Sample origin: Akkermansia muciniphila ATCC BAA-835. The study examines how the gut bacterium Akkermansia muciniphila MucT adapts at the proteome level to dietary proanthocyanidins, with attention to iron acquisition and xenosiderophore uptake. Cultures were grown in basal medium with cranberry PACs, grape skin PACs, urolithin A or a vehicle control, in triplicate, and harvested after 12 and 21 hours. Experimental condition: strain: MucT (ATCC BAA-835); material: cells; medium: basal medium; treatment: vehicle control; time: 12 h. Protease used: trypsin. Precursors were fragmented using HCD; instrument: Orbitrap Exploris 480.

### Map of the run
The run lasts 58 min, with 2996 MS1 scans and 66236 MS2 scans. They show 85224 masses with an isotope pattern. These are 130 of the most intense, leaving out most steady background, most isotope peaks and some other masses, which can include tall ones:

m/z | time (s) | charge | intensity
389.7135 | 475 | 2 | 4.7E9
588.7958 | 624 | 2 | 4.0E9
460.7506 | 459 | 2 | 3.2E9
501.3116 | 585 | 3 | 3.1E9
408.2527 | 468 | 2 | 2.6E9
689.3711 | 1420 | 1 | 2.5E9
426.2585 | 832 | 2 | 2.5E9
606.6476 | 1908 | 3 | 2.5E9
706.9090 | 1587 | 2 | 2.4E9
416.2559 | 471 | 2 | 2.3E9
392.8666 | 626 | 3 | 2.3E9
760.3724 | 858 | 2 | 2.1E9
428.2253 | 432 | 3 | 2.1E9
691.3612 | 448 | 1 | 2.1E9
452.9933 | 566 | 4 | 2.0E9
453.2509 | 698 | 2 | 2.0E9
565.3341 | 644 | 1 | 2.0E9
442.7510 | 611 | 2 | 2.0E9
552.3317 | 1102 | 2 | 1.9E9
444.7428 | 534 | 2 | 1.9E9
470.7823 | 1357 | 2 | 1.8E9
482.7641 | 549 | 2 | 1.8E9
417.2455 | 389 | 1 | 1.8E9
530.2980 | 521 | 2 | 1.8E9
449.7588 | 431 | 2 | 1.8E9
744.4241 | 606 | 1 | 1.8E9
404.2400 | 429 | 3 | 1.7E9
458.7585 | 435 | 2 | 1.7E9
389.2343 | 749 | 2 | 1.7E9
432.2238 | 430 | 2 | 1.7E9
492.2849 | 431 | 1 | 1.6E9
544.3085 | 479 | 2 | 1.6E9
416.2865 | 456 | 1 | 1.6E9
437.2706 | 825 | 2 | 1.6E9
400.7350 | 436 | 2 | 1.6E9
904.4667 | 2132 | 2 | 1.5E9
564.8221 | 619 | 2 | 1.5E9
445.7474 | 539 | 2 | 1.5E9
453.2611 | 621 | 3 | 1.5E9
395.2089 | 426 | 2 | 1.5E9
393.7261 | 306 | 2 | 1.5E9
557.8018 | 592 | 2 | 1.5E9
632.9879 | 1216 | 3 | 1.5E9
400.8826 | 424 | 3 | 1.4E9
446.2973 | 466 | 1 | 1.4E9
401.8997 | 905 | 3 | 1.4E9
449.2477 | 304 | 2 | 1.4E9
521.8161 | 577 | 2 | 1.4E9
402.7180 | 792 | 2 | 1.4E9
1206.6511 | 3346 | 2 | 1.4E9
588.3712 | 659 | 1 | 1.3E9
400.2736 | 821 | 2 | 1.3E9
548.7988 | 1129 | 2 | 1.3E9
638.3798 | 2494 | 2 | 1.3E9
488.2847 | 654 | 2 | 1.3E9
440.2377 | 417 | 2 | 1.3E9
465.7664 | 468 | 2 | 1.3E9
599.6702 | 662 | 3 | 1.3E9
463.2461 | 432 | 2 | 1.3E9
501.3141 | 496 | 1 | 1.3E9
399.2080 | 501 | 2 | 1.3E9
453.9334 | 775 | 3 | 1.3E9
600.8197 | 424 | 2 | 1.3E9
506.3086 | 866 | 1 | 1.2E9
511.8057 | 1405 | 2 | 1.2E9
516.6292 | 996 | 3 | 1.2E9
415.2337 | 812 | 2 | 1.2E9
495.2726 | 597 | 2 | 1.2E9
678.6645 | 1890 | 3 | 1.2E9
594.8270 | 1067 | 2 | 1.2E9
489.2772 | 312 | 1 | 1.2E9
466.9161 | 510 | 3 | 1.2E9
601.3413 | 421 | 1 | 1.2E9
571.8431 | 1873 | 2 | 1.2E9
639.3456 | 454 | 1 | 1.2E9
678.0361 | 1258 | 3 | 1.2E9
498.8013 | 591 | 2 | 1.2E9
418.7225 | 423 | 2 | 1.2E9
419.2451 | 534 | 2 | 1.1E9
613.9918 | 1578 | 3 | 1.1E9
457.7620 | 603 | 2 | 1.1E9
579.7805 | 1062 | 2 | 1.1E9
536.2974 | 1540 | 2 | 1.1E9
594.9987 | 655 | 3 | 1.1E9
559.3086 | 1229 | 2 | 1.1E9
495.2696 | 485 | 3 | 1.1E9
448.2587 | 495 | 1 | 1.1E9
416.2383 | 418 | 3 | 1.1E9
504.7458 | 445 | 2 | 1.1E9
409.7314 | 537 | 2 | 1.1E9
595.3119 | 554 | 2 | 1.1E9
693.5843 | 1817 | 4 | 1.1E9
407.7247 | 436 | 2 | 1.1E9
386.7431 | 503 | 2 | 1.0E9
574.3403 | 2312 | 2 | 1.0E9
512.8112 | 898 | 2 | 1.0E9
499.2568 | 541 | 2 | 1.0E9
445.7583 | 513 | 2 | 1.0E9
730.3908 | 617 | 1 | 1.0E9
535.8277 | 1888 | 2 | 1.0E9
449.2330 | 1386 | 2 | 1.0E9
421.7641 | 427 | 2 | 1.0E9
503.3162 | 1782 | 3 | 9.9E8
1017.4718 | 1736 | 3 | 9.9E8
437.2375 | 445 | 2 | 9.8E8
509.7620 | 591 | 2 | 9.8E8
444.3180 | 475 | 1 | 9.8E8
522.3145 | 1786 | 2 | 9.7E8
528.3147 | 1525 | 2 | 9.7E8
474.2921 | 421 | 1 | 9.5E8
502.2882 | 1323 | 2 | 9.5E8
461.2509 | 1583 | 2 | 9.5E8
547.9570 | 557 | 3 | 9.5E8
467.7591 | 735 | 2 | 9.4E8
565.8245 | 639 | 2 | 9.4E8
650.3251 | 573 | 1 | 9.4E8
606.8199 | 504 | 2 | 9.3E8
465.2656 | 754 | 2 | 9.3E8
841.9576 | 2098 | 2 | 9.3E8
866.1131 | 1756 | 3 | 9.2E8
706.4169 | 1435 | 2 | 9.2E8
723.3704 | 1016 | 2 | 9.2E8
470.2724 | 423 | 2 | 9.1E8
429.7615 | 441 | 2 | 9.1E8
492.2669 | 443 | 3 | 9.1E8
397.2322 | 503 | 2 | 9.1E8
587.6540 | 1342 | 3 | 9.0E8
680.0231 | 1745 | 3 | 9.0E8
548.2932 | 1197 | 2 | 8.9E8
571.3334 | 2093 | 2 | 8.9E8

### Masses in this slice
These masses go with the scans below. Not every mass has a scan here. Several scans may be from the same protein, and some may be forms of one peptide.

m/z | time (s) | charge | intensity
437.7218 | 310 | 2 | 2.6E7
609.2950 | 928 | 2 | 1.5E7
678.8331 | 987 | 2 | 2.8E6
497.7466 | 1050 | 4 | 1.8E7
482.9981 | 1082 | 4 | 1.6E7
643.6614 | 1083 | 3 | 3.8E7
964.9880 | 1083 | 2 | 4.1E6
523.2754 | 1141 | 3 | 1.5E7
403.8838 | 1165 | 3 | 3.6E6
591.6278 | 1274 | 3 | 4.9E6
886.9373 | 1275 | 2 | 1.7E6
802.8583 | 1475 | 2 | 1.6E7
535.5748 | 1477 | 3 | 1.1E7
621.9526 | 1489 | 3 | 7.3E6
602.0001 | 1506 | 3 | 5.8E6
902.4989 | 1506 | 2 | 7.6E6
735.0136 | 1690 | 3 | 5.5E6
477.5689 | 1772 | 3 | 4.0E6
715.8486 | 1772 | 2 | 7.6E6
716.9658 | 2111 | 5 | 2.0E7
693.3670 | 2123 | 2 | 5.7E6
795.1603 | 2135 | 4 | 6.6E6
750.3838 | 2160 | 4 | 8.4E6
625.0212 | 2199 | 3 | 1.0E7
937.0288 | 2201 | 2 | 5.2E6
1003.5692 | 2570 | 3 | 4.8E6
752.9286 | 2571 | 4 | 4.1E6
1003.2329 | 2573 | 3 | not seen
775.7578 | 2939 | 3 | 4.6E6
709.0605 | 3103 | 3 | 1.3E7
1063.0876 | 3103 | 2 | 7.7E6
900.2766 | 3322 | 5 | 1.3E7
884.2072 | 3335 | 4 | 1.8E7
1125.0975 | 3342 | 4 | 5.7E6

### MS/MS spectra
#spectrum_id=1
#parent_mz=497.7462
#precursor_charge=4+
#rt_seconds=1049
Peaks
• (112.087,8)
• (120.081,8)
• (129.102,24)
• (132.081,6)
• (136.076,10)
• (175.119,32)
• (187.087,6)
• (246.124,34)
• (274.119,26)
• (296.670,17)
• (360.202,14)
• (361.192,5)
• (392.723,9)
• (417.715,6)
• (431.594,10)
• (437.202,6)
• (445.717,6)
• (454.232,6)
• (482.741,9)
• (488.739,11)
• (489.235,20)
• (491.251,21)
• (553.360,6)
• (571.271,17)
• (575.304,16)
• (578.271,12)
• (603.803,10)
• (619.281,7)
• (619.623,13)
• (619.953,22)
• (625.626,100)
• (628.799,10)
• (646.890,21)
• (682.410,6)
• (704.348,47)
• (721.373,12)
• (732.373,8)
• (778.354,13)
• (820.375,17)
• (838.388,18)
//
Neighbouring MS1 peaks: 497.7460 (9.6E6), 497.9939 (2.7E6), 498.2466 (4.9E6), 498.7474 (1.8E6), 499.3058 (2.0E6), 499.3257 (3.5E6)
Best candidate: IYRPSDTC[Propionamide]FDEMKRR (very likely, 90%)
Assigned peaks:
- imm(R-NH3), 112.087
- imm(F), 120.081
- imm(Y), 136.076
- y1+, 175.119
- y5++, 360.202
- y6++, 417.715
- y7-NH3++, 482.741
- y7++, 491.251
- y13+++, 571.271
- y8++, 578.271
- y14+++, 625.626
- y9++, 628.799
- b6+, 732.373
- y12++, 778.354

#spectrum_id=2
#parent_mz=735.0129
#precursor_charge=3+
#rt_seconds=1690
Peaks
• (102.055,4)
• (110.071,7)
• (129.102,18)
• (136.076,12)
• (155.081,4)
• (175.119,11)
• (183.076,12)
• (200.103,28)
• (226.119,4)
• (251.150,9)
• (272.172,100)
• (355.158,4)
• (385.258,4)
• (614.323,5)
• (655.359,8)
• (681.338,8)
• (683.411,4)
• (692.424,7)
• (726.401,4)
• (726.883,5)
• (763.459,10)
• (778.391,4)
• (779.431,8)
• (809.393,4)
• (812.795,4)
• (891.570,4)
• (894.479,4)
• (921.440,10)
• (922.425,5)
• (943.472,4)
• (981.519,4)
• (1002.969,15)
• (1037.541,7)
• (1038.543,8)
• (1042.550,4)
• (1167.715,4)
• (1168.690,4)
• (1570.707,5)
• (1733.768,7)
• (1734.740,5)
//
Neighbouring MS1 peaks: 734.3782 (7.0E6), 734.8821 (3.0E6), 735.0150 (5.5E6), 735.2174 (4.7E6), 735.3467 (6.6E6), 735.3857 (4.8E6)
Best candidate: AQYGNDMDGPIFKLEHDPR (toss-up, 60%)
Assigned peaks:
- imm(E), 102.055
- imm(H), 110.071
- imm(Y), 136.076
- GP internal, 155.081
- y1+, 175.119
- b2-NH3+, 183.076
- b2+, 200.103
- y2+, 272.172
- y7+, 894.479

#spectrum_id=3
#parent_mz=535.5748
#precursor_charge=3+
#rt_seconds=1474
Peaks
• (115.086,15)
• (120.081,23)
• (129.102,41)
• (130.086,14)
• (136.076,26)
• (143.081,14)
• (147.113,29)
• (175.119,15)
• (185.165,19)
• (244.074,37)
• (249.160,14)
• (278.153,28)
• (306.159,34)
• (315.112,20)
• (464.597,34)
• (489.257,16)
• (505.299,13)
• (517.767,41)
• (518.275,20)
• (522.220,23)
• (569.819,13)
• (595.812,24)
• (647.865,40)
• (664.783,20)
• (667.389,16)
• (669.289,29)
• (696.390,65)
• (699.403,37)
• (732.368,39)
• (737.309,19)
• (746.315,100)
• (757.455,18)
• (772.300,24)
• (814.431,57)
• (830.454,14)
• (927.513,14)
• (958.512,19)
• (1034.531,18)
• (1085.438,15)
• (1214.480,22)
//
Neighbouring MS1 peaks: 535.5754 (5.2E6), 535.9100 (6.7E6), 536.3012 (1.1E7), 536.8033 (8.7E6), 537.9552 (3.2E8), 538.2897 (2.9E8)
Best candidate: IYRPSDTCFDEMK (near certain, 99%)
Assigned peaks:
- imm(F), 120.081
- y1-H2O+, 129.102
- y1-NH3+, 130.086
- imm(Y), 136.076
- y1+, 147.113
- a2+, 249.160
- y2+, 278.153
- y4+, 522.220
- y11++, 664.783
- y5+, 669.289
- b6+, 732.368
- y12-H2O++, 737.309
- y12++, 746.315
- y6+, 772.300

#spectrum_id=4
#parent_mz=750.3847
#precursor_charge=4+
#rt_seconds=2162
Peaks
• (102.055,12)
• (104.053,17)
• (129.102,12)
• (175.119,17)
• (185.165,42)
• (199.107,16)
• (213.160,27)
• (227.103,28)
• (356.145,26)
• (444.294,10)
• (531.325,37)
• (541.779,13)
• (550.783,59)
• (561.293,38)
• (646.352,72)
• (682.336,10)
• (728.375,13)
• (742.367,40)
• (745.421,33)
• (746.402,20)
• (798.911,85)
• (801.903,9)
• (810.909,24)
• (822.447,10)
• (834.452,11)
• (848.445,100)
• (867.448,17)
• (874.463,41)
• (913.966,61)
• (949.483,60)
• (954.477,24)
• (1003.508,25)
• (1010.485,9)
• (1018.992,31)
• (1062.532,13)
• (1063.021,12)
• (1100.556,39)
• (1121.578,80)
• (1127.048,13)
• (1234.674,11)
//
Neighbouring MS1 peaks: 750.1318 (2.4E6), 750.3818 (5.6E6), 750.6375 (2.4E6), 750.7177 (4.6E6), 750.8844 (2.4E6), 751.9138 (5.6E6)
Best candidate: TLESNHVDFRNGLLVMAPEEVDSAVVR with an M+1 precursor (very likely, 90%)
Assigned peaks:
- imm(E), 102.055
- imm(M), 104.053
- y1+, 175.119
- LV-CO internal, 185.165
- PE-CO internal, 199.107
- LV internal, 213.160
- PE internal, 227.103
- PEE internal, 356.145
- y4+, 444.294
- y5+, 531.325
- y10-H2O++, 541.779
- y10++, 550.783
- y6+, 646.352
- b13++, 742.367
- y7+, 745.421
- b14++, 798.911
- b15++, 848.445
- y8+, 874.463
- b16++, 913.966
- b17++, 949.483
- y9+, 1003.508
- b19++, 1062.532
- y10+, 1100.556
- b20++, 1127.048

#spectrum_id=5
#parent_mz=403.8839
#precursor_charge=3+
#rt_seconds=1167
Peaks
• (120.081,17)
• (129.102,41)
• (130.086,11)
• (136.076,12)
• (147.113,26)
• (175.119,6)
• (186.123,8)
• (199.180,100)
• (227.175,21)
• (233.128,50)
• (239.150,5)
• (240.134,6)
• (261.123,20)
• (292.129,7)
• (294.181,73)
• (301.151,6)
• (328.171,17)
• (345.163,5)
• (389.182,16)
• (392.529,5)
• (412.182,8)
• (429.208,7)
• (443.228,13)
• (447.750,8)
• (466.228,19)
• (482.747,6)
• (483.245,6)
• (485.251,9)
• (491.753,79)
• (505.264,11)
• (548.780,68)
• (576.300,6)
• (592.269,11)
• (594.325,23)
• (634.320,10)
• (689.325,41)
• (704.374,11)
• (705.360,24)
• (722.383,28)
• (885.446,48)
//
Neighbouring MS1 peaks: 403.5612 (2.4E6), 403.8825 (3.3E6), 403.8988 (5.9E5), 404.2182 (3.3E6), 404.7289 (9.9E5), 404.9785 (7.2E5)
Best candidate: LSDRGPVFYR (very likely, 90%)
Assigned peaks:
- imm(F), 120.081
- imm(Y), 136.076
- y1+, 175.119
- y7++, 447.750
- y3+, 485.251
- y8++, 505.264
- y9++, 548.780
Probably mixed in: LLPYQKGDFK/3 at m/z 403.56, with y1+ 147.113, b2+ 227.175, y2+ 294.181, y4+ 466.228, y5+ 594.325, y6+ 722.383, y7+ 885.446

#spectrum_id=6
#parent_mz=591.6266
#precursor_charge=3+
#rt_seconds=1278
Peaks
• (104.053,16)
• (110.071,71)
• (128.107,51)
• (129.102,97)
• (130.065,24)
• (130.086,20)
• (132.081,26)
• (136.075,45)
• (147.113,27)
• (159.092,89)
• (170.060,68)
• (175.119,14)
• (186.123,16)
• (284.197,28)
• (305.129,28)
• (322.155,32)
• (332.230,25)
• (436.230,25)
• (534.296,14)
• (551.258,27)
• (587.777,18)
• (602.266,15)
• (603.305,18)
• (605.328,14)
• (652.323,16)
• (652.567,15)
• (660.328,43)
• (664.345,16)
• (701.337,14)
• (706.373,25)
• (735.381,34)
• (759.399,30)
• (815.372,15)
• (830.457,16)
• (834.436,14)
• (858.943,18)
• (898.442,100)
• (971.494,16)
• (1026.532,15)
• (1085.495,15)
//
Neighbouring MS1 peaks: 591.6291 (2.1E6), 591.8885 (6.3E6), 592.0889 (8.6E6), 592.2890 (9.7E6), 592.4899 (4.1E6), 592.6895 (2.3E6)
Best candidate: RDWSGVNAQGVEVAER (very likely, 90%)
Assigned peaks:
- imm(W), 159.092
- y1+, 175.119
- b5+, 602.266
- y5+, 603.305
- b6+, 701.337
- y7+, 759.399
- b7+, 815.372
Probably mixed in: WYGGMAHELGHGLNLPHNHQTASDGKK/5 at m/z 591.89, with y1+ 147.113, y3+ 332.230, y6+ 605.328, y7+ 706.373, y8+ 834.436, y9+ 971.494

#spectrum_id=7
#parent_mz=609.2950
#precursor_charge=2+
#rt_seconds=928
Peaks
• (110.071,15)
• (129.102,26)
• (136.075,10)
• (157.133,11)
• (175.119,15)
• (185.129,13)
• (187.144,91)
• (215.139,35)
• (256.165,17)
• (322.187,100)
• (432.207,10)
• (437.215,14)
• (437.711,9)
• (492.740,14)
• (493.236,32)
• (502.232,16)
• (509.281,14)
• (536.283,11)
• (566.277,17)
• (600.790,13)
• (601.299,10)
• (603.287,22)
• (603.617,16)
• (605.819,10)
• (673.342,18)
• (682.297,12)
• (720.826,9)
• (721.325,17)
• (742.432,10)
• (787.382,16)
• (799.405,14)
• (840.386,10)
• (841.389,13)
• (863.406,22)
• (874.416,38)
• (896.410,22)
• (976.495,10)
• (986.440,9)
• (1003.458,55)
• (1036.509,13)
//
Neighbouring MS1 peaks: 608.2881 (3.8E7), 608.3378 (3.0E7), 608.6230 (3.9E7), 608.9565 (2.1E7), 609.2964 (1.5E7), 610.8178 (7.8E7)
Best candidate: TLESNHVDFR (very likely, 90%)
Assigned peaks:
- imm(H), 110.071
- y1+, 175.119
- a2+, 187.144
- b2+, 215.139
- y2+, 322.187
- y3+, 437.215
- y7++, 437.711
- y8++, 502.232
- y4+, 536.283
- p-NH3++, 600.790
- y5+, 673.342
- y6+, 787.382
- y7+, 874.416
- b8+, 896.410
- y8-NH3+, 986.440
- y8+, 1003.458

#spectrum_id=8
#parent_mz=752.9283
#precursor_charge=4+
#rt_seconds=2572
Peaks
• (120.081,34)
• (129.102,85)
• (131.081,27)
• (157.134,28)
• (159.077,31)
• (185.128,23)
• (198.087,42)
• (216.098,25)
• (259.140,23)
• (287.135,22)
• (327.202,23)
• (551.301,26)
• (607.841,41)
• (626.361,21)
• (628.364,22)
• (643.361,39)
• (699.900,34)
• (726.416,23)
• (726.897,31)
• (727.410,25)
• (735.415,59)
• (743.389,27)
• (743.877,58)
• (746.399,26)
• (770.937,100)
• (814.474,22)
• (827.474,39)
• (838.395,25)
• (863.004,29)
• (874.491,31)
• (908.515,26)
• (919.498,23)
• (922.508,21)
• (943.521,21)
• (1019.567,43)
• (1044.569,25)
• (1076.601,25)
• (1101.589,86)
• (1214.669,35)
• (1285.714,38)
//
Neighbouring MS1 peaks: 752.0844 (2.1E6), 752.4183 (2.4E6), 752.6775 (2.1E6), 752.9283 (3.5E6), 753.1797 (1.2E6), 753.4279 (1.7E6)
Best candidate: ASGATEIVKIGGAQAIAALALGTESVRPVEK with an M+1 precursor (near certain, 99%)
Assigned peaks:
- y1-H2O+, 129.102
- a2+, 131.081
- AI-CO internal, 157.134
- b2+, 159.077
- AI internal, 185.128
- b3-H2O+, 198.087
- b3+, 216.098
- a4+, 259.140
- b4+, 287.135
- AIAA internal, 327.202
- y10++, 551.301
- y11++, 607.841
- y12++, 643.361
- y13++, 699.900
- y14-H2O++, 726.416
- y14++, 735.415
- y15++, 770.937
- y7+, 814.474
- y16++, 827.474
- y17++, 863.004
- y8+, 943.521
- y21++, 1019.567
- y9+, 1044.569
- y10+, 1101.589
- y11+, 1214.669
- y12+, 1285.714

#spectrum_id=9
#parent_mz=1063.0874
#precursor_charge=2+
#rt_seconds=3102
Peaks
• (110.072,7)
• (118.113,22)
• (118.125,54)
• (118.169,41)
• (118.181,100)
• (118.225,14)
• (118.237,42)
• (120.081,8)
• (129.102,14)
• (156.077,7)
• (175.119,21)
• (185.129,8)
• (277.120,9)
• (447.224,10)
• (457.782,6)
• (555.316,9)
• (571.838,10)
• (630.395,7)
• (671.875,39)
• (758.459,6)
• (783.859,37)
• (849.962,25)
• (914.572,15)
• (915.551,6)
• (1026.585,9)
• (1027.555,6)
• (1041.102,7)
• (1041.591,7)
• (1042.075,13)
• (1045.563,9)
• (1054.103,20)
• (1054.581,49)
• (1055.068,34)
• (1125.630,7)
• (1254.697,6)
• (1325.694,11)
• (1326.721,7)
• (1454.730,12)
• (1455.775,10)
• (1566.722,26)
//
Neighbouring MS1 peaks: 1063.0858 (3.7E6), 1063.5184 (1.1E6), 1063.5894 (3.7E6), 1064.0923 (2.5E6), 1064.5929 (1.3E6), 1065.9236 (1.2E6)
Best candidate: ALLEQVEAEVERQAALLSR (near certain, 99%)
Assigned peaks:
- y1+, 175.119
- b2+, 185.129
- b5+, 555.316
- y10++, 571.838
- y6+, 630.395
- y12++, 671.875
- y7+, 758.459
- y15++, 849.962
- y9-NH3+, 1026.585
- y18++, 1027.555
- p-NH3++, 1054.581
- y10-NH3+, 1125.630
- y11-NH3+, 1254.697

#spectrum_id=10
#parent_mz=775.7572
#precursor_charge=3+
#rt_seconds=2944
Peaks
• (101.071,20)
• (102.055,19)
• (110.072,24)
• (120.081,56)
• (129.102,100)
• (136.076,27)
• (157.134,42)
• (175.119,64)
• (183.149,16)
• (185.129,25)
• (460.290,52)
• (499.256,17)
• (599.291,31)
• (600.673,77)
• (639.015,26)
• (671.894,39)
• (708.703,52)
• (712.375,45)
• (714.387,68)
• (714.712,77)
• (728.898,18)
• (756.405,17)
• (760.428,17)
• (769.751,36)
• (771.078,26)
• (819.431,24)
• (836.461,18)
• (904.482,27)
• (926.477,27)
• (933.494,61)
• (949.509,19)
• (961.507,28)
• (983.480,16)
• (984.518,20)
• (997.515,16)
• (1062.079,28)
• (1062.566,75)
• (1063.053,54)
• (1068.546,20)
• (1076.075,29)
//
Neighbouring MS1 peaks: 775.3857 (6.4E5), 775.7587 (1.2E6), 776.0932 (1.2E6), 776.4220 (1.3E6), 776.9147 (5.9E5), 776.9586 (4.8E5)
Best candidate: ALPEDSVRDTVNAIIRDVSVR (toss-up, 60%)
Assigned peaks:
- imm(E), 102.055
- a2+, 157.134
- y1+, 175.119
- b2+, 185.129
- y4+, 460.290
- y12++, 671.894
- y6-NH3+, 714.387
- p-H2O+++, 769.751
- b17++, 933.494
- y17-NH3++, 949.509
- b9+, 983.480
- y19-NH3++, 1062.566
- b20++, 1076.075

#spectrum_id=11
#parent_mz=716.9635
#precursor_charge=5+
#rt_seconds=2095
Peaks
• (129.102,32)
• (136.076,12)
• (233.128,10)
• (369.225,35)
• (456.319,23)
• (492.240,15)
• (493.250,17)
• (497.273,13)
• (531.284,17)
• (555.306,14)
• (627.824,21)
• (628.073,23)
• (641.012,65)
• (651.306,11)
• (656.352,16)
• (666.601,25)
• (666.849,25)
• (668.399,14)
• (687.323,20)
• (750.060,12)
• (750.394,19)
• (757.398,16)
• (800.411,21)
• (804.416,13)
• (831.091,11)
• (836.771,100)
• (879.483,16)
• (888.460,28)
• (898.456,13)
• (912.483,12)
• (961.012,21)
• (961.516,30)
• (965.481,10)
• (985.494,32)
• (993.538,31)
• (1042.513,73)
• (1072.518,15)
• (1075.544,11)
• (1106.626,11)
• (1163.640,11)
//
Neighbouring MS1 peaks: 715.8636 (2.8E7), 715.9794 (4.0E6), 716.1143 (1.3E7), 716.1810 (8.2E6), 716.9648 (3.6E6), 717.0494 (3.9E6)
Best candidate: MNRDAVLNSAPYVAEFARVEGLDAHNHSIQVR with an M+1 precursor (long shot, 25%) or MDRNAVLNSAPYVAEFARVEGLDAHNHSIQVR with an M+1 precursor (long shot, 25%) or MDRNAVLNSAPYVAEFARVEGLDAHN[Deamidated]HSIQVR (long shot, 5%)
Assigned peaks for the leading candidate:
- imm(Y), 136.076
- b9-H2O++, 492.240
- y9++, 531.284
- b6+, 687.323
- y20+++, 750.060
- y20+++ isotope, 750.394
- b7+, 800.411
- y21+++, 804.416
- y22+++, 836.771
- b10+, 1072.518

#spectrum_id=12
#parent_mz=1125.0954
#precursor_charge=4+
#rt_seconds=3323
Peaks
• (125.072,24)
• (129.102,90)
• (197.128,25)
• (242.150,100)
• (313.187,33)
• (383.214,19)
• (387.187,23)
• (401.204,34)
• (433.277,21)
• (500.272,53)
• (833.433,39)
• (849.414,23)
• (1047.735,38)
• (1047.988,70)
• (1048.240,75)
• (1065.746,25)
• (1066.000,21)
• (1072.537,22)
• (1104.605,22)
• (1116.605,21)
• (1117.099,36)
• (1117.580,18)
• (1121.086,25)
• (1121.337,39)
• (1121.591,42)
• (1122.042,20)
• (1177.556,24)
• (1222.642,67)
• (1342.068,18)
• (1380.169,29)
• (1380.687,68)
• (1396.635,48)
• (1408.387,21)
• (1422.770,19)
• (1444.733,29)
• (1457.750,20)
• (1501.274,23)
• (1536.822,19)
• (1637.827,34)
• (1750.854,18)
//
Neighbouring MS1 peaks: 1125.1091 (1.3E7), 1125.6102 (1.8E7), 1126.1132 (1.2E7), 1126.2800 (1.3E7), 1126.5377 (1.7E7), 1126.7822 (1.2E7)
Best candidate: KFSIDELPQLINVLKGEMSLVGPRPLPVYETEAFTSDAHR (toss-up, 60%)
Assigned peaks:
- y3+, 383.214
- b7+, 833.433
- y25++, 1380.169
Probably mixed in: ITDAVITNGFLAMVDAAIKTGK/2 at m/z 1125.12, with b4+ 401.204, y4+ 433.277, b5+ 500.272, y11+ 1104.605

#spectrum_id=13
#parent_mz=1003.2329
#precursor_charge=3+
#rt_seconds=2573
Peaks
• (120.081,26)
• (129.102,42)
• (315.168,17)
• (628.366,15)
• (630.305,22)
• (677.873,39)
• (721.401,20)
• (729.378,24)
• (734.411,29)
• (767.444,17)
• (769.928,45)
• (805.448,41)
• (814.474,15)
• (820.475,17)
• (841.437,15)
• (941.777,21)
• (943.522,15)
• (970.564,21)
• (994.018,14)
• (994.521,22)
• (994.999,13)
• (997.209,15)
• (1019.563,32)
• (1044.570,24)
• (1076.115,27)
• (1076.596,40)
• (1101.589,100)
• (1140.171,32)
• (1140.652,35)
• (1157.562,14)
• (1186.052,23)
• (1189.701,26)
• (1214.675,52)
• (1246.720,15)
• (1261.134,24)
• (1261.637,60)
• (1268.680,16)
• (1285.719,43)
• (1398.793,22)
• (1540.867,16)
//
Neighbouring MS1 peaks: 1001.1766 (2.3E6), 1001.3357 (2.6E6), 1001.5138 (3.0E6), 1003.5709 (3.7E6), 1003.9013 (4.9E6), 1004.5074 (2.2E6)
Best candidate: ASGATEIVKIGGAQAIAALALGTESVRPVEK (near certain, 99%)
Assigned peaks:
- y1-H2O+, 129.102
- y5+, 628.366
- b7+, 630.305
- b15++, 677.873
- b8+, 729.378
- b16++, 734.411
- b17++, 769.928
- b18++, 805.448
- y7+, 814.474
- y8+, 943.522
- b10+, 970.564
- p-H2O+++, 997.209
- y21++, 1019.563
- y9+, 1044.570
- y22++, 1076.115
- y10+, 1101.589
- y23++, 1140.171
- y24++, 1189.701
- y11+, 1214.675
- y12-NH3+, 1268.680
- y12+, 1285.719
- y13+, 1398.793
- y15+, 1540.867

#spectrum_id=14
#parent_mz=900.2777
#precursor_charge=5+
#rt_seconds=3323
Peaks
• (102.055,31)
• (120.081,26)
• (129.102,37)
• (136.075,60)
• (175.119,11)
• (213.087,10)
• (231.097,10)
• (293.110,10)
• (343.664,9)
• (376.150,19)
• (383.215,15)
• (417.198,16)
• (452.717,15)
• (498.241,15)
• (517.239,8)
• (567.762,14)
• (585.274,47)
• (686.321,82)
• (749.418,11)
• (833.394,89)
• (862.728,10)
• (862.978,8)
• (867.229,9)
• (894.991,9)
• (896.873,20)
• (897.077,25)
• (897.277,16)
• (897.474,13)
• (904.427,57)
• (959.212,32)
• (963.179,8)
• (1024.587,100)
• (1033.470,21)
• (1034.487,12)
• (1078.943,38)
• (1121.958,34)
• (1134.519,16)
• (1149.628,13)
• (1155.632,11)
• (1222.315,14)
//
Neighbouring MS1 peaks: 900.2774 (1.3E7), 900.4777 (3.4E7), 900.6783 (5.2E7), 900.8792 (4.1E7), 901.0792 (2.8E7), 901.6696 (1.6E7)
Best candidate: KFSIDELPQLINVLKGEMSLVGPRPLPVYETEAFTSDAHR (very likely, 90%)
Assigned peaks:
- imm(E), 102.055
- imm(F), 120.081
- imm(Y), 136.075
- y1+, 175.119
- ET-H2O internal, 213.087
- ET internal, 231.097
- y6++, 343.664
- y3+, 383.215
- y7++, 417.198
- y8++, 452.717
- y4+, 498.241
- y9++, 517.239
- y10++, 567.762
- y5+, 585.274
- y6+, 686.321
- b13++, 749.418
- y7+, 833.394
- p-NH3^5, 896.873
- p-NH3^5 isotope, 897.077
- p-NH3^5 2nd isotope, 897.277
- p-NH3^5 3rd isotope, 897.474
- y8+, 904.427
- b26+++, 959.212
- b28+++, 1024.587
- y9+, 1033.470
- b29+++, 1078.943
- b30+++, 1121.958
- y10+, 1134.519
- b31+++, 1155.632
- b33+++, 1222.315

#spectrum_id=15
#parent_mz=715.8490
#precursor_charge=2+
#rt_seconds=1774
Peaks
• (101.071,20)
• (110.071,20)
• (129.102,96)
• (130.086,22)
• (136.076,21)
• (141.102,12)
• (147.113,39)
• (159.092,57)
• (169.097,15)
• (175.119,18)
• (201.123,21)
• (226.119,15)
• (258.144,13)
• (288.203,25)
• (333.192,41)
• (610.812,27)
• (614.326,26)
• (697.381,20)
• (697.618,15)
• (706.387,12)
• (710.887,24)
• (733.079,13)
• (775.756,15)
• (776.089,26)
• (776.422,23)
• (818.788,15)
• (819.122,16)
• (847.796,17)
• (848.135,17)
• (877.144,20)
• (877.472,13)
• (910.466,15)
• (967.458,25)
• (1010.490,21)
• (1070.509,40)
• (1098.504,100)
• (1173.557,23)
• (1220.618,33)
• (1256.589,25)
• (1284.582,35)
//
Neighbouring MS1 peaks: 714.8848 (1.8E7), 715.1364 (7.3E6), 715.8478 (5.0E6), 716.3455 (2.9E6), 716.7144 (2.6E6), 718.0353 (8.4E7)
Best candidate: SGLYGREFGMWK (very likely, 90%)
Assigned peaks:
- y1-H2O+, 129.102
- y1-NH3+, 130.086
- imm(Y), 136.076
- y1+, 147.113
- imm(W), 159.092
- b3+, 258.144
- y2+, 333.192
- b9+, 967.458
- y8+, 1010.490
- a10+, 1070.509
- b10+, 1098.504
- y9+, 1173.557
- a11+, 1256.589
- b11+, 1284.582

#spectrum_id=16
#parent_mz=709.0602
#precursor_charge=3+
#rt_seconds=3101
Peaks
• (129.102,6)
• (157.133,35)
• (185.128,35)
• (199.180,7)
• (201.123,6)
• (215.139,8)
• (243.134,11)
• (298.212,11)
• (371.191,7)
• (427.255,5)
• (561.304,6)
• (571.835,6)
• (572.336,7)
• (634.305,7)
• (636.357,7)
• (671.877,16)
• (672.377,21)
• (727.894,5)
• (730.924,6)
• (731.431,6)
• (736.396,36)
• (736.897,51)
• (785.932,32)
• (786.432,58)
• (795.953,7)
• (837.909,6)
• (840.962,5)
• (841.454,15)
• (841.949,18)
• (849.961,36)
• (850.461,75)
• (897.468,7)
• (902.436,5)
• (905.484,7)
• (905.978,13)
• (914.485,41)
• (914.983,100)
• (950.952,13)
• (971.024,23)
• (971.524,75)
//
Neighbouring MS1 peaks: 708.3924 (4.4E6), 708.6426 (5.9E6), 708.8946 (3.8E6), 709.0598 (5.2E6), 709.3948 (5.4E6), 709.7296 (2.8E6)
Same neutral mass as scan 9, at another charge and at about the same time. Recurring here: scan 9's b2+, y10++, y12++ and y15++.
Best candidate: ALLEQVEAEVERQAALLSR (very likely, 90%)
Assigned peaks:
- a2+, 157.133
- b2+, 185.128
- b3+, 298.212
- LEQ internal, 371.191
- b4+, 427.255
- y10++, 571.835
- y10++ isotope, 572.336
- y11++, 636.357
- y12++, 671.877
- y12++ isotope, 672.377
- y13++, 736.396
- y13++ isotope, 736.897
- y14++, 785.932
- y14++ isotope, 786.432
- y15-H2O++, 840.962
- y15-NH3++, 841.454
- y15-NH3++ isotope, 841.949
- y15++, 849.961
- y16-H2O++, 905.484
- y16-H2O++ isotope, 905.978
- y16++, 914.485
- y17++, 971.024

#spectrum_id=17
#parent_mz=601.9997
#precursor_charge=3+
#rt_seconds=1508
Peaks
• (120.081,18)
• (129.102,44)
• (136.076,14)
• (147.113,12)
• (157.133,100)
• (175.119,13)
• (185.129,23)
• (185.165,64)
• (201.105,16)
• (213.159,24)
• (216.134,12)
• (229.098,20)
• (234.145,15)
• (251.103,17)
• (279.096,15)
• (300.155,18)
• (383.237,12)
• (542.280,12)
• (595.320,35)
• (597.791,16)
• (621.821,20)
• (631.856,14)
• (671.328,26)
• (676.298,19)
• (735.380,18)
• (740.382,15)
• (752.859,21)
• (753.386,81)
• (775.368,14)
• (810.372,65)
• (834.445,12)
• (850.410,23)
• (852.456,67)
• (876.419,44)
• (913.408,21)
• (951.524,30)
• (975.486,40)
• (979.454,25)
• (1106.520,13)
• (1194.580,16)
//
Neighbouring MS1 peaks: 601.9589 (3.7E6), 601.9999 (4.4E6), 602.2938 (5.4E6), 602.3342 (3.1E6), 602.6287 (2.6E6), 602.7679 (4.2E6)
Best candidate: LVEEAPTLVVGTPDHVK (near certain, 99%)
Assigned peaks:
- y1-H2O+, 129.102
- y1+, 147.113
- a2+, 185.165
- b2+, 213.159
- y3+, 383.237
- b5+, 542.280
- y5+, 595.320
- y12++, 631.856
- y7-H2O+, 735.380
- b7+, 740.382
- y7+, 753.386
- y8-H2O+, 834.445
- y8+, 852.456
- y9+, 951.524
Probably mixed in: AIDYFSKESGNMNLSK/3 at m/z 601.96, with b2+ 185.129, y2+ 234.145, b3+ 300.155, y8+ 850.410, y9+ 979.454, y11+ 1194.580

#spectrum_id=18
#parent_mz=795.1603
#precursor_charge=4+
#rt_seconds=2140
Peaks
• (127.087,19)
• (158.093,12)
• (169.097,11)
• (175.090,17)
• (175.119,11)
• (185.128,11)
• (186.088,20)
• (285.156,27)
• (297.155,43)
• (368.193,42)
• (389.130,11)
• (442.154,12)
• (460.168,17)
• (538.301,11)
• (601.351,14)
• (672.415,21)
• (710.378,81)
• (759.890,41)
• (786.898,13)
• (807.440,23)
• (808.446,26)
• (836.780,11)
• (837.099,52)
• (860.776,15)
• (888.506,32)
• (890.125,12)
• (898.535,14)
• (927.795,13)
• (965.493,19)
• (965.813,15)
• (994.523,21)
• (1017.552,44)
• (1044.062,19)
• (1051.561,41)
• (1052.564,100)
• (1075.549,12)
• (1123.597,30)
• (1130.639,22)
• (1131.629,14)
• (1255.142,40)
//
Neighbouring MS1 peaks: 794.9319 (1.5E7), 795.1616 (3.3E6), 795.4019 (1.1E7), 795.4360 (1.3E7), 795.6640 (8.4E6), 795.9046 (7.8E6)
Best candidate: NAVLNSAPYVAEFARVEGLDAHNHSIQVR (toss-up, 60%)
Assigned peaks:
- a2+, 158.093
- y1+, 175.119
- b2+, 186.088
- b3+, 285.156

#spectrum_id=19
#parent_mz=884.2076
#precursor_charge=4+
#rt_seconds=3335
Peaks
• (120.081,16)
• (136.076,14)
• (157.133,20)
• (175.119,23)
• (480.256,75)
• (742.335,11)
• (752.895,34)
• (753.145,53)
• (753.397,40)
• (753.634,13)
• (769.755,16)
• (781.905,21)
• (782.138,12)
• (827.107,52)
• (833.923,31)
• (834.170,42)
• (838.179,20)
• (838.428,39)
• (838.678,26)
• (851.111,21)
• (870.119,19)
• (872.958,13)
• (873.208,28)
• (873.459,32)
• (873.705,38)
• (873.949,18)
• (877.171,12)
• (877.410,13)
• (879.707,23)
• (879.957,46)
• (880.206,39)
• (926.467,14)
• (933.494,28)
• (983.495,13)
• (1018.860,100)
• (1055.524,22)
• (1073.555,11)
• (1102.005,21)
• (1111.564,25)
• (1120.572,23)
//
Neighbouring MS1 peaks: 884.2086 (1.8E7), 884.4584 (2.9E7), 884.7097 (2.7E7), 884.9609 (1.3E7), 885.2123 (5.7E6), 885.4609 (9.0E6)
Best candidate: ALPEDSVRDTVNAIIRDVSVRGDEALFDYAAR (toss-up, 60%)
Assigned peaks:
- imm(F), 120.081
- imm(Y), 136.076
- a2+, 157.133
- y1+, 175.119
- y4+, 480.256
- b21+++, 769.755
- b23+++, 827.107
- y30++++, 838.179
- y30++++ isotope, 838.428
- y30++++ 2nd isotope, 838.678
- y23+++, 851.111
- b24+++, 870.119
- p-H2O++++, 879.707
- p-NH3++++, 879.957
- p-NH3++++ isotope, 880.206
- y8+, 926.467
- b17++, 933.494
- b9+, 983.495
- b28+++, 1018.860
- y9+, 1055.524
- b31+++, 1120.572

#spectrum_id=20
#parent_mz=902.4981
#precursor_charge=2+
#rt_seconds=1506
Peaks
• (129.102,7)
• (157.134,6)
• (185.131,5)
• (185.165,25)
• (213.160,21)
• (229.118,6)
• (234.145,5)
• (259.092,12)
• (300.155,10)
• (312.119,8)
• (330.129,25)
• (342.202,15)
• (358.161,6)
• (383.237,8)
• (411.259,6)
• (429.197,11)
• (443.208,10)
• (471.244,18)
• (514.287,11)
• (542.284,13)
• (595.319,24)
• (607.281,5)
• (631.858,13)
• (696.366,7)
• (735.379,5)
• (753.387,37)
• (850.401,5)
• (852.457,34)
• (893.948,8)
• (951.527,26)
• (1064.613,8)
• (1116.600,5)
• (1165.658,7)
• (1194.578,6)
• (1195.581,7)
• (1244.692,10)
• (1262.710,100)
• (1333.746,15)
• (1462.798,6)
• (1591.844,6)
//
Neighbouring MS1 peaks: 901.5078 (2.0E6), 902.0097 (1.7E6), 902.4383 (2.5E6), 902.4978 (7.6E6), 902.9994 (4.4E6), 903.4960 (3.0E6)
Same neutral mass as scan 17, in a different charge state and at about the same time. Shared peaks include scan 17's b2+, b5+, y3+, y5+, y7+, y8+, y9+ and y12++.
Best candidate: LVEEAPTLVVGTPDHVK (near certain, 99%)
Assigned peaks:
- y1-H2O+, 129.102
- a2+, 185.165
- b2+, 213.160
- VE internal, 229.118
- EE internal, 259.092
- EEA-H2O internal, 312.119
- EEA internal, 330.129
- b3+, 342.202
- VEE internal, 358.161
- y3+, 383.237
- PTLV internal, 411.259
- VEEA internal, 429.197
- b4+, 471.244
- a5+, 514.287
- b5+, 542.284
- y5+, 595.319
- y12++, 631.858
- y6+, 696.366
- y7-H2O+, 735.379
- y7+, 753.387
- y8+, 852.457
- y9+, 951.527
- y10+, 1064.613
- y11+, 1165.658
- y12-H2O+, 1244.692
- y12+, 1262.710
- y13+, 1333.746
- y14+, 1462.798
- y15+, 1591.844

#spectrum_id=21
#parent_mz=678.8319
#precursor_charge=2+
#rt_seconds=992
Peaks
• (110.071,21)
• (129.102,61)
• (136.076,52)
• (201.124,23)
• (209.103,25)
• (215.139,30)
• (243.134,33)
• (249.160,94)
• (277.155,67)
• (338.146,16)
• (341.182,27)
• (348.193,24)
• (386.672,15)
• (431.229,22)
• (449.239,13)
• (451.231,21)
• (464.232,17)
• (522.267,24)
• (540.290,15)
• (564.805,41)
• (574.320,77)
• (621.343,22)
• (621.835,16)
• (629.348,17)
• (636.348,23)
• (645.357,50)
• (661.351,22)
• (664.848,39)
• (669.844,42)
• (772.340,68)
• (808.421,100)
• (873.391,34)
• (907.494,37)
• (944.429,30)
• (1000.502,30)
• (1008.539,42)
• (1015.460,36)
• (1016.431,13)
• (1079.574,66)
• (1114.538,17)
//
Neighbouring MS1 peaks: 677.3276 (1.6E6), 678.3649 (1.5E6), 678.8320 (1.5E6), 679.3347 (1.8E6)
Best candidate: EIVAATPC[Propionamide]GPDGR (likely, 65%)
Assigned peaks:
- a2+, 215.139
- b2+, 243.134
- y6++, 338.146
- y7++, 386.672
- y7+, 772.340
- y8+, 873.391
- y9+, 944.429
- y10+, 1015.460
- y11+, 1114.538

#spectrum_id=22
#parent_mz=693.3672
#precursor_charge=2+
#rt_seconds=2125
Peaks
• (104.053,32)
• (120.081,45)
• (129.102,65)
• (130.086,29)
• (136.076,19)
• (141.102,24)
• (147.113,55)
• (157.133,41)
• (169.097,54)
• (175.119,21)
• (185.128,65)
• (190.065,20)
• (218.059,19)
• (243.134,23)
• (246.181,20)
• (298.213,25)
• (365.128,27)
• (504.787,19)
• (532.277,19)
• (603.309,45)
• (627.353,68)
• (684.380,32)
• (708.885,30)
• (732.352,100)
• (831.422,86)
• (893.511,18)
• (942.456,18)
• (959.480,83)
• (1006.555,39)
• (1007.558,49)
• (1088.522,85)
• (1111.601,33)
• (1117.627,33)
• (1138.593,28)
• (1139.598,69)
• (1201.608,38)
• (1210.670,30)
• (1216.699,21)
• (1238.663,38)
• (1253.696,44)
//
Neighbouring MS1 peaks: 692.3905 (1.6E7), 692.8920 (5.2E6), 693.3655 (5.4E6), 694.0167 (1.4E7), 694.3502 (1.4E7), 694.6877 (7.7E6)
Best candidate: ALLEQVEAEVER (near certain, 99%)
Assigned peaks:
- a2+, 157.133
- y1+, 175.119
- b2+, 185.128
- b3+, 298.213
- y4+, 532.277
- y5+, 603.309
- y6+, 732.352
- y7+, 831.422
- y8-NH3+, 942.456
- y8+, 959.480
- y9+, 1088.522
- y10+, 1201.608

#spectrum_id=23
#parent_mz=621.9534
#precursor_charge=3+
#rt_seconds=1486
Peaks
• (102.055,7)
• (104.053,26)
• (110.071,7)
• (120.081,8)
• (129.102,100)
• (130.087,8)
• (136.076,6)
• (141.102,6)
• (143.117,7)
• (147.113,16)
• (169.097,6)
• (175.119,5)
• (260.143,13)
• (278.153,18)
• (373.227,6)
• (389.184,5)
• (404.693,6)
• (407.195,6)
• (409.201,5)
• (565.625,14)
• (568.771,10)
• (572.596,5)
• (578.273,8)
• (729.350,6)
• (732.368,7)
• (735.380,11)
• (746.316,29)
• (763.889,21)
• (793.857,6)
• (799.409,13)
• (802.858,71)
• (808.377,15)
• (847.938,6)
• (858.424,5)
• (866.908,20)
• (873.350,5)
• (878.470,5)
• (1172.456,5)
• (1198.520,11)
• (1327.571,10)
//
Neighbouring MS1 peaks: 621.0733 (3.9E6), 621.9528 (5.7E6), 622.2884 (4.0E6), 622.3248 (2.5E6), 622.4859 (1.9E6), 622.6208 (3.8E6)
Compared with scan 3, this peptide measures about 259.14 Da heavier. The peaks in common include that scan's y1+, y2+ and y12++.
Best candidate: MKIYRPSDTCFDEMK (near certain, 99%)
Assigned peaks:
- imm(E), 102.055
- imm(M), 104.053
- imm(F), 120.081
- y1-H2O+, 129.102
- y1-NH3+, 130.087
- imm(Y), 136.076
- y1+, 147.113
- b2+, 260.143
- y2+, 278.153
- b3+, 373.227
- y3-H2O+, 389.184
- y3+, 407.195
- y14+++, 578.273
- y12++, 746.316
- b13++, 793.857
- y13++, 802.858
- y14++, 866.908
- y7+, 873.350
- y10+, 1172.456

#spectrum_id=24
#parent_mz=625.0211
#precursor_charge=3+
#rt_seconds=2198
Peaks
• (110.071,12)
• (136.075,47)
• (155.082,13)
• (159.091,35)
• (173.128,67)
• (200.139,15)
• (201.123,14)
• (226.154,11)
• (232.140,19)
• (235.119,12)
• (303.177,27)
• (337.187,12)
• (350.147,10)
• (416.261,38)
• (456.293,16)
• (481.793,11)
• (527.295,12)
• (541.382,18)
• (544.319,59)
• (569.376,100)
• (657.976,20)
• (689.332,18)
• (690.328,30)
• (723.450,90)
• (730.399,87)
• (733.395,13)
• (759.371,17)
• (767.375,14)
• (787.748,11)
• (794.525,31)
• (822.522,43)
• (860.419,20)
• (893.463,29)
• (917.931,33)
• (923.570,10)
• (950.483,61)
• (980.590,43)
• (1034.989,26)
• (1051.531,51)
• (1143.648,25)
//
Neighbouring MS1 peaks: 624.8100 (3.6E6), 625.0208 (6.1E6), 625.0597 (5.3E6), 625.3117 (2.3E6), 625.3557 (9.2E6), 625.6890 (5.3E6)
Best candidate: RLSVLPGVTGYWQIAGR (near certain, 99%)
Assigned peaks:
- imm(Y), 136.075
- PG internal, 155.082
- imm(W), 159.091
- LS-CO internal, 173.128
- LS internal, 201.123
- y2+, 232.140
- y3+, 303.177
- YW internal, 350.147
- y4+, 416.261
- b4+, 456.293
- b10-H2O++, 481.793
- y5-NH3+, 527.295
- a5+, 541.382
- y5+, 544.319
- b5+, 569.376
- b7+, 723.450
- y6+, 730.399
- a8+, 794.525
- b8+, 822.522
- y7+, 893.463
- b9+, 923.570
- y8+, 950.483
- b10+, 980.590
- y9+, 1051.531
- b11+, 1143.648

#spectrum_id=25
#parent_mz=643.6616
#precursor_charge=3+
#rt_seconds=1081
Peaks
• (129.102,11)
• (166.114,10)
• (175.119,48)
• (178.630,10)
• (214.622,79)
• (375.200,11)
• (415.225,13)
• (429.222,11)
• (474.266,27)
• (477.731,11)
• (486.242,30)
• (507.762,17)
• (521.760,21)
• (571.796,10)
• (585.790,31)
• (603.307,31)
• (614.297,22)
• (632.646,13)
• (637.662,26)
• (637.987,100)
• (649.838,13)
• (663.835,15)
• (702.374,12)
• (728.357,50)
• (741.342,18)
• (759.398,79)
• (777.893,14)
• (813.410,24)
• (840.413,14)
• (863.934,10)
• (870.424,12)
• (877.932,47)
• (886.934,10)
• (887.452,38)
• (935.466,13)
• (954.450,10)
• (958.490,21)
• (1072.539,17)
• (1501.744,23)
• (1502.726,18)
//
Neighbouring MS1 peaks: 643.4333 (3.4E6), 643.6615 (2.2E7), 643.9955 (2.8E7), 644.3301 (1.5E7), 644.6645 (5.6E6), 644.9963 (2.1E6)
Against scan 6, this peptide measures about 156.11 Da heavier. Shared peaks include scan 6's y1+, y5+ and y7+.
Best candidate: RRDWSGVNAQGVEVAER (near certain, 99%)
Assigned peaks:
- y1+, 175.119
- b3++, 214.622
- y3+, 375.200
- b7++, 429.222
- y4+, 474.266
- b8-NH3++, 477.731
- b8++, 486.242
- b9++, 521.760
- b10++, 585.790
- y5+, 603.307
- b11++, 614.297
- p-H2O+++, 637.662
- p-NH3+++, 637.987
- b12++, 663.835
- y6+, 702.374
- b13++, 728.357
- b6-NH3+, 741.342
- y7+, 759.398
- b14++, 777.893
- b15++, 813.410
- b7-NH3+, 840.413
- y8-NH3+, 870.424
- b16++, 877.932
- y16++, 886.934
- y8+, 887.452
- b8-NH3+, 954.450
- y9+, 958.490
- y10+, 1072.539
- y14+, 1501.744

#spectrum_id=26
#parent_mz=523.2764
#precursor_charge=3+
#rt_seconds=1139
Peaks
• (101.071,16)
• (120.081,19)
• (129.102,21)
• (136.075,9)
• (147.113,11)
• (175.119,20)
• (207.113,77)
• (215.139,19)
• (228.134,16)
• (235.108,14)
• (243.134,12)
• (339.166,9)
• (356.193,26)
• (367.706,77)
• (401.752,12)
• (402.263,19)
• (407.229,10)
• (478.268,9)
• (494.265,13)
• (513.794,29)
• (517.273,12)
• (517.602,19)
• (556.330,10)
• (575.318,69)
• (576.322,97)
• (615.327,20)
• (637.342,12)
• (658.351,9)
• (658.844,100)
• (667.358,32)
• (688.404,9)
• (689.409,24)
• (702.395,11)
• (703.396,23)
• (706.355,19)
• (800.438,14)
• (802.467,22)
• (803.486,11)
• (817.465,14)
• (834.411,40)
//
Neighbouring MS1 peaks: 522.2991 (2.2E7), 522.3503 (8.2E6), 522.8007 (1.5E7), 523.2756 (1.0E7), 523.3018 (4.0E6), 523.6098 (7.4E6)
Best candidate: SFSGLRADQFQRR (very likely, 90%)
Assigned peaks:
- imm(Q), 101.071
- imm(F), 120.081
- y1+, 175.119
- a2+, 207.113
- b2+, 235.108
- y5++, 367.706
- y12+++, 494.265
- p-H2O+++, 517.273
- p-NH3+++, 517.602
- y10-NH3++, 615.327
- y11-H2O++, 658.351
- y11-NH3++, 658.844
- y11++, 667.358
- b8+, 834.411
Probably mixed in: LNQLPPYAK/2 at m/z 522.30, with y1+ 147.113, b2+ 228.134, b3+ 356.193, y4+ 478.268, y5+ 575.318, y6+ 688.404

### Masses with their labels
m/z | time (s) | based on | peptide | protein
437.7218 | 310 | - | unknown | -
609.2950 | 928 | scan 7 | TLESNHVDFR | Exopolysaccharide biosynthesis polyprenyl glycosylphosphotransferase (B2UQR5)
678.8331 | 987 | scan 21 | EIVAATPC[Propionamide]GPDGR (uncertain) | Histidinol dehydrogenase (B2UMH6), if the peptide is right
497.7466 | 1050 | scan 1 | IYRPSDTC[Propionamide]FDEMKRR | Histidinol dehydrogenase (B2UMH6)
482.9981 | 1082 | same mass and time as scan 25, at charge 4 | RRDWSGVNAQGVEVAER | Histidinol dehydrogenase (B2UMH6)
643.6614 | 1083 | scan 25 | RRDWSGVNAQGVEVAER | Histidinol dehydrogenase (B2UMH6)
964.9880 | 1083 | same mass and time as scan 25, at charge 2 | RRDWSGVNAQGVEVAER | Histidinol dehydrogenase (B2UMH6)
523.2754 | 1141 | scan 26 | SFSGLRADQFQRR | Histidinol dehydrogenase (B2UMH6)
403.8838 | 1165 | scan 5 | LSDRGPVFYR | Exopolysaccharide biosynthesis polyprenyl glycosylphosphotransferase (B2UQR5)
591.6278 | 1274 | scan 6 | RDWSGVNAQGVEVAER | Histidinol dehydrogenase (B2UMH6)
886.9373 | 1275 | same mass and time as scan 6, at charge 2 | RDWSGVNAQGVEVAER | Histidinol dehydrogenase (B2UMH6)
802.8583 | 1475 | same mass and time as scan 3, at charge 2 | IYRPSDTCFDEMK | Histidinol dehydrogenase (B2UMH6)
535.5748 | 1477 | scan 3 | IYRPSDTCFDEMK | Histidinol dehydrogenase (B2UMH6)
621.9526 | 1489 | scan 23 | MKIYRPSDTCFDEMK | Histidinol dehydrogenase (B2UMH6)
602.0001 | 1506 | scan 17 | LVEEAPTLVVGTPDHVK | Exopolysaccharide biosynthesis polyprenyl glycosylphosphotransferase (B2UQR5)
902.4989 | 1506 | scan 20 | LVEEAPTLVVGTPDHVK | Exopolysaccharide biosynthesis polyprenyl glycosylphosphotransferase (B2UQR5)
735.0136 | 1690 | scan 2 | AQYGNDMDGPIFKLEHDPR (uncertain) | Exopolysaccharide biosynthesis polyprenyl glycosylphosphotransferase (B2UQR5), if the peptide is right
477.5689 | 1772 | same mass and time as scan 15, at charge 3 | SGLYGREFGMWK | Exopolysaccharide biosynthesis polyprenyl glycosylphosphotransferase (B2UQR5)
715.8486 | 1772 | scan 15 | SGLYGREFGMWK | Exopolysaccharide biosynthesis polyprenyl glycosylphosphotransferase (B2UQR5)
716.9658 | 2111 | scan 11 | MNRDAVLNSAPYVAEFARVEGLDAHNHSIQVR with an M+1 precursor (only a guess) | -
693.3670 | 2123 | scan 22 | ALLEQVEAEVER | Histidinol dehydrogenase (B2UMH6)
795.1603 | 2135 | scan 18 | NAVLNSAPYVAEFARVEGLDAHNHSIQVR (uncertain) | Histidinol dehydrogenase (B2UMH6), if the peptide is right
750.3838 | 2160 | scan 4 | TLESNHVDFRNGLLVMAPEEVDSAVVR with an M+1 precursor | Exopolysaccharide biosynthesis polyprenyl glycosylphosphotransferase (B2UQR5)
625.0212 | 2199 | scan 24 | RLSVLPGVTGYWQIAGR | Exopolysaccharide biosynthesis polyprenyl glycosylphosphotransferase (B2UQR5)
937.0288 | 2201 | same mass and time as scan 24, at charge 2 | RLSVLPGVTGYWQIAGR | Exopolysaccharide biosynthesis polyprenyl glycosylphosphotransferase (B2UQR5)
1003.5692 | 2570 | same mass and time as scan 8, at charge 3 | ASGATEIVKIGGAQAIAALALGTESVRPVEK with an M+1 precursor | Histidinol dehydrogenase (B2UMH6)
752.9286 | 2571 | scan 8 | ASGATEIVKIGGAQAIAALALGTESVRPVEK with an M+1 precursor | Histidinol dehydrogenase (B2UMH6)
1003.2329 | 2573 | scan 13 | ASGATEIVKIGGAQAIAALALGTESVRPVEK | Histidinol dehydrogenase (B2UMH6)
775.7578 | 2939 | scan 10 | ALPEDSVRDTVNAIIRDVSVR (uncertain) | Histidinol dehydrogenase (B2UMH6), if the peptide is right
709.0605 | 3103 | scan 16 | ALLEQVEAEVERQAALLSR | Histidinol dehydrogenase (B2UMH6)
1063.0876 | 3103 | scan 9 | ALLEQVEAEVERQAALLSR | Histidinol dehydrogenase (B2UMH6)
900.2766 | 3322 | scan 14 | KFSIDELPQLINVLKGEMSLVGPRPLPVYETEAFTSDAHR | Exopolysaccharide biosynthesis polyprenyl glycosylphosphotransferase (B2UQR5)
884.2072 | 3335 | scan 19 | ALPEDSVRDTVNAIIRDVSVRGDEALFDYAAR (uncertain) | Histidinol dehydrogenase (B2UMH6), if the peptide is right
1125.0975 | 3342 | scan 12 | KFSIDELPQLINVLKGEMSLVGPRPLPVYETEAFTSDAHR (uncertain) | Exopolysaccharide biosynthesis polyprenyl glycosylphosphotransferase (B2UQR5), if the peptide is right

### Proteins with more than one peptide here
- Scans 1, 3, 6, 8, 9, 13, 16, 22, 23, 25 and 26: 9 peptides of Histidinol dehydrogenase (Amuc_1714, B2UMH6). These scans cover residues 1-17, 102-118, 177-207, 275-293 and 377-389 of its 432 residues. Scans 10, 18, 19 and 21 may belong here too.
- Scans 4, 5, 7, 14, 15, 17, 20 and 24: 7 peptides of Exopolysaccharide biosynthesis polyprenyl glycosylphosphotransferase (Amuc_0968, B2UQR5). These scans cover residues 136-152, 157-183, 289-298, 302-313, 358-397 and 399-415 of its 458 residues. Scans 2 and 12 may belong here too.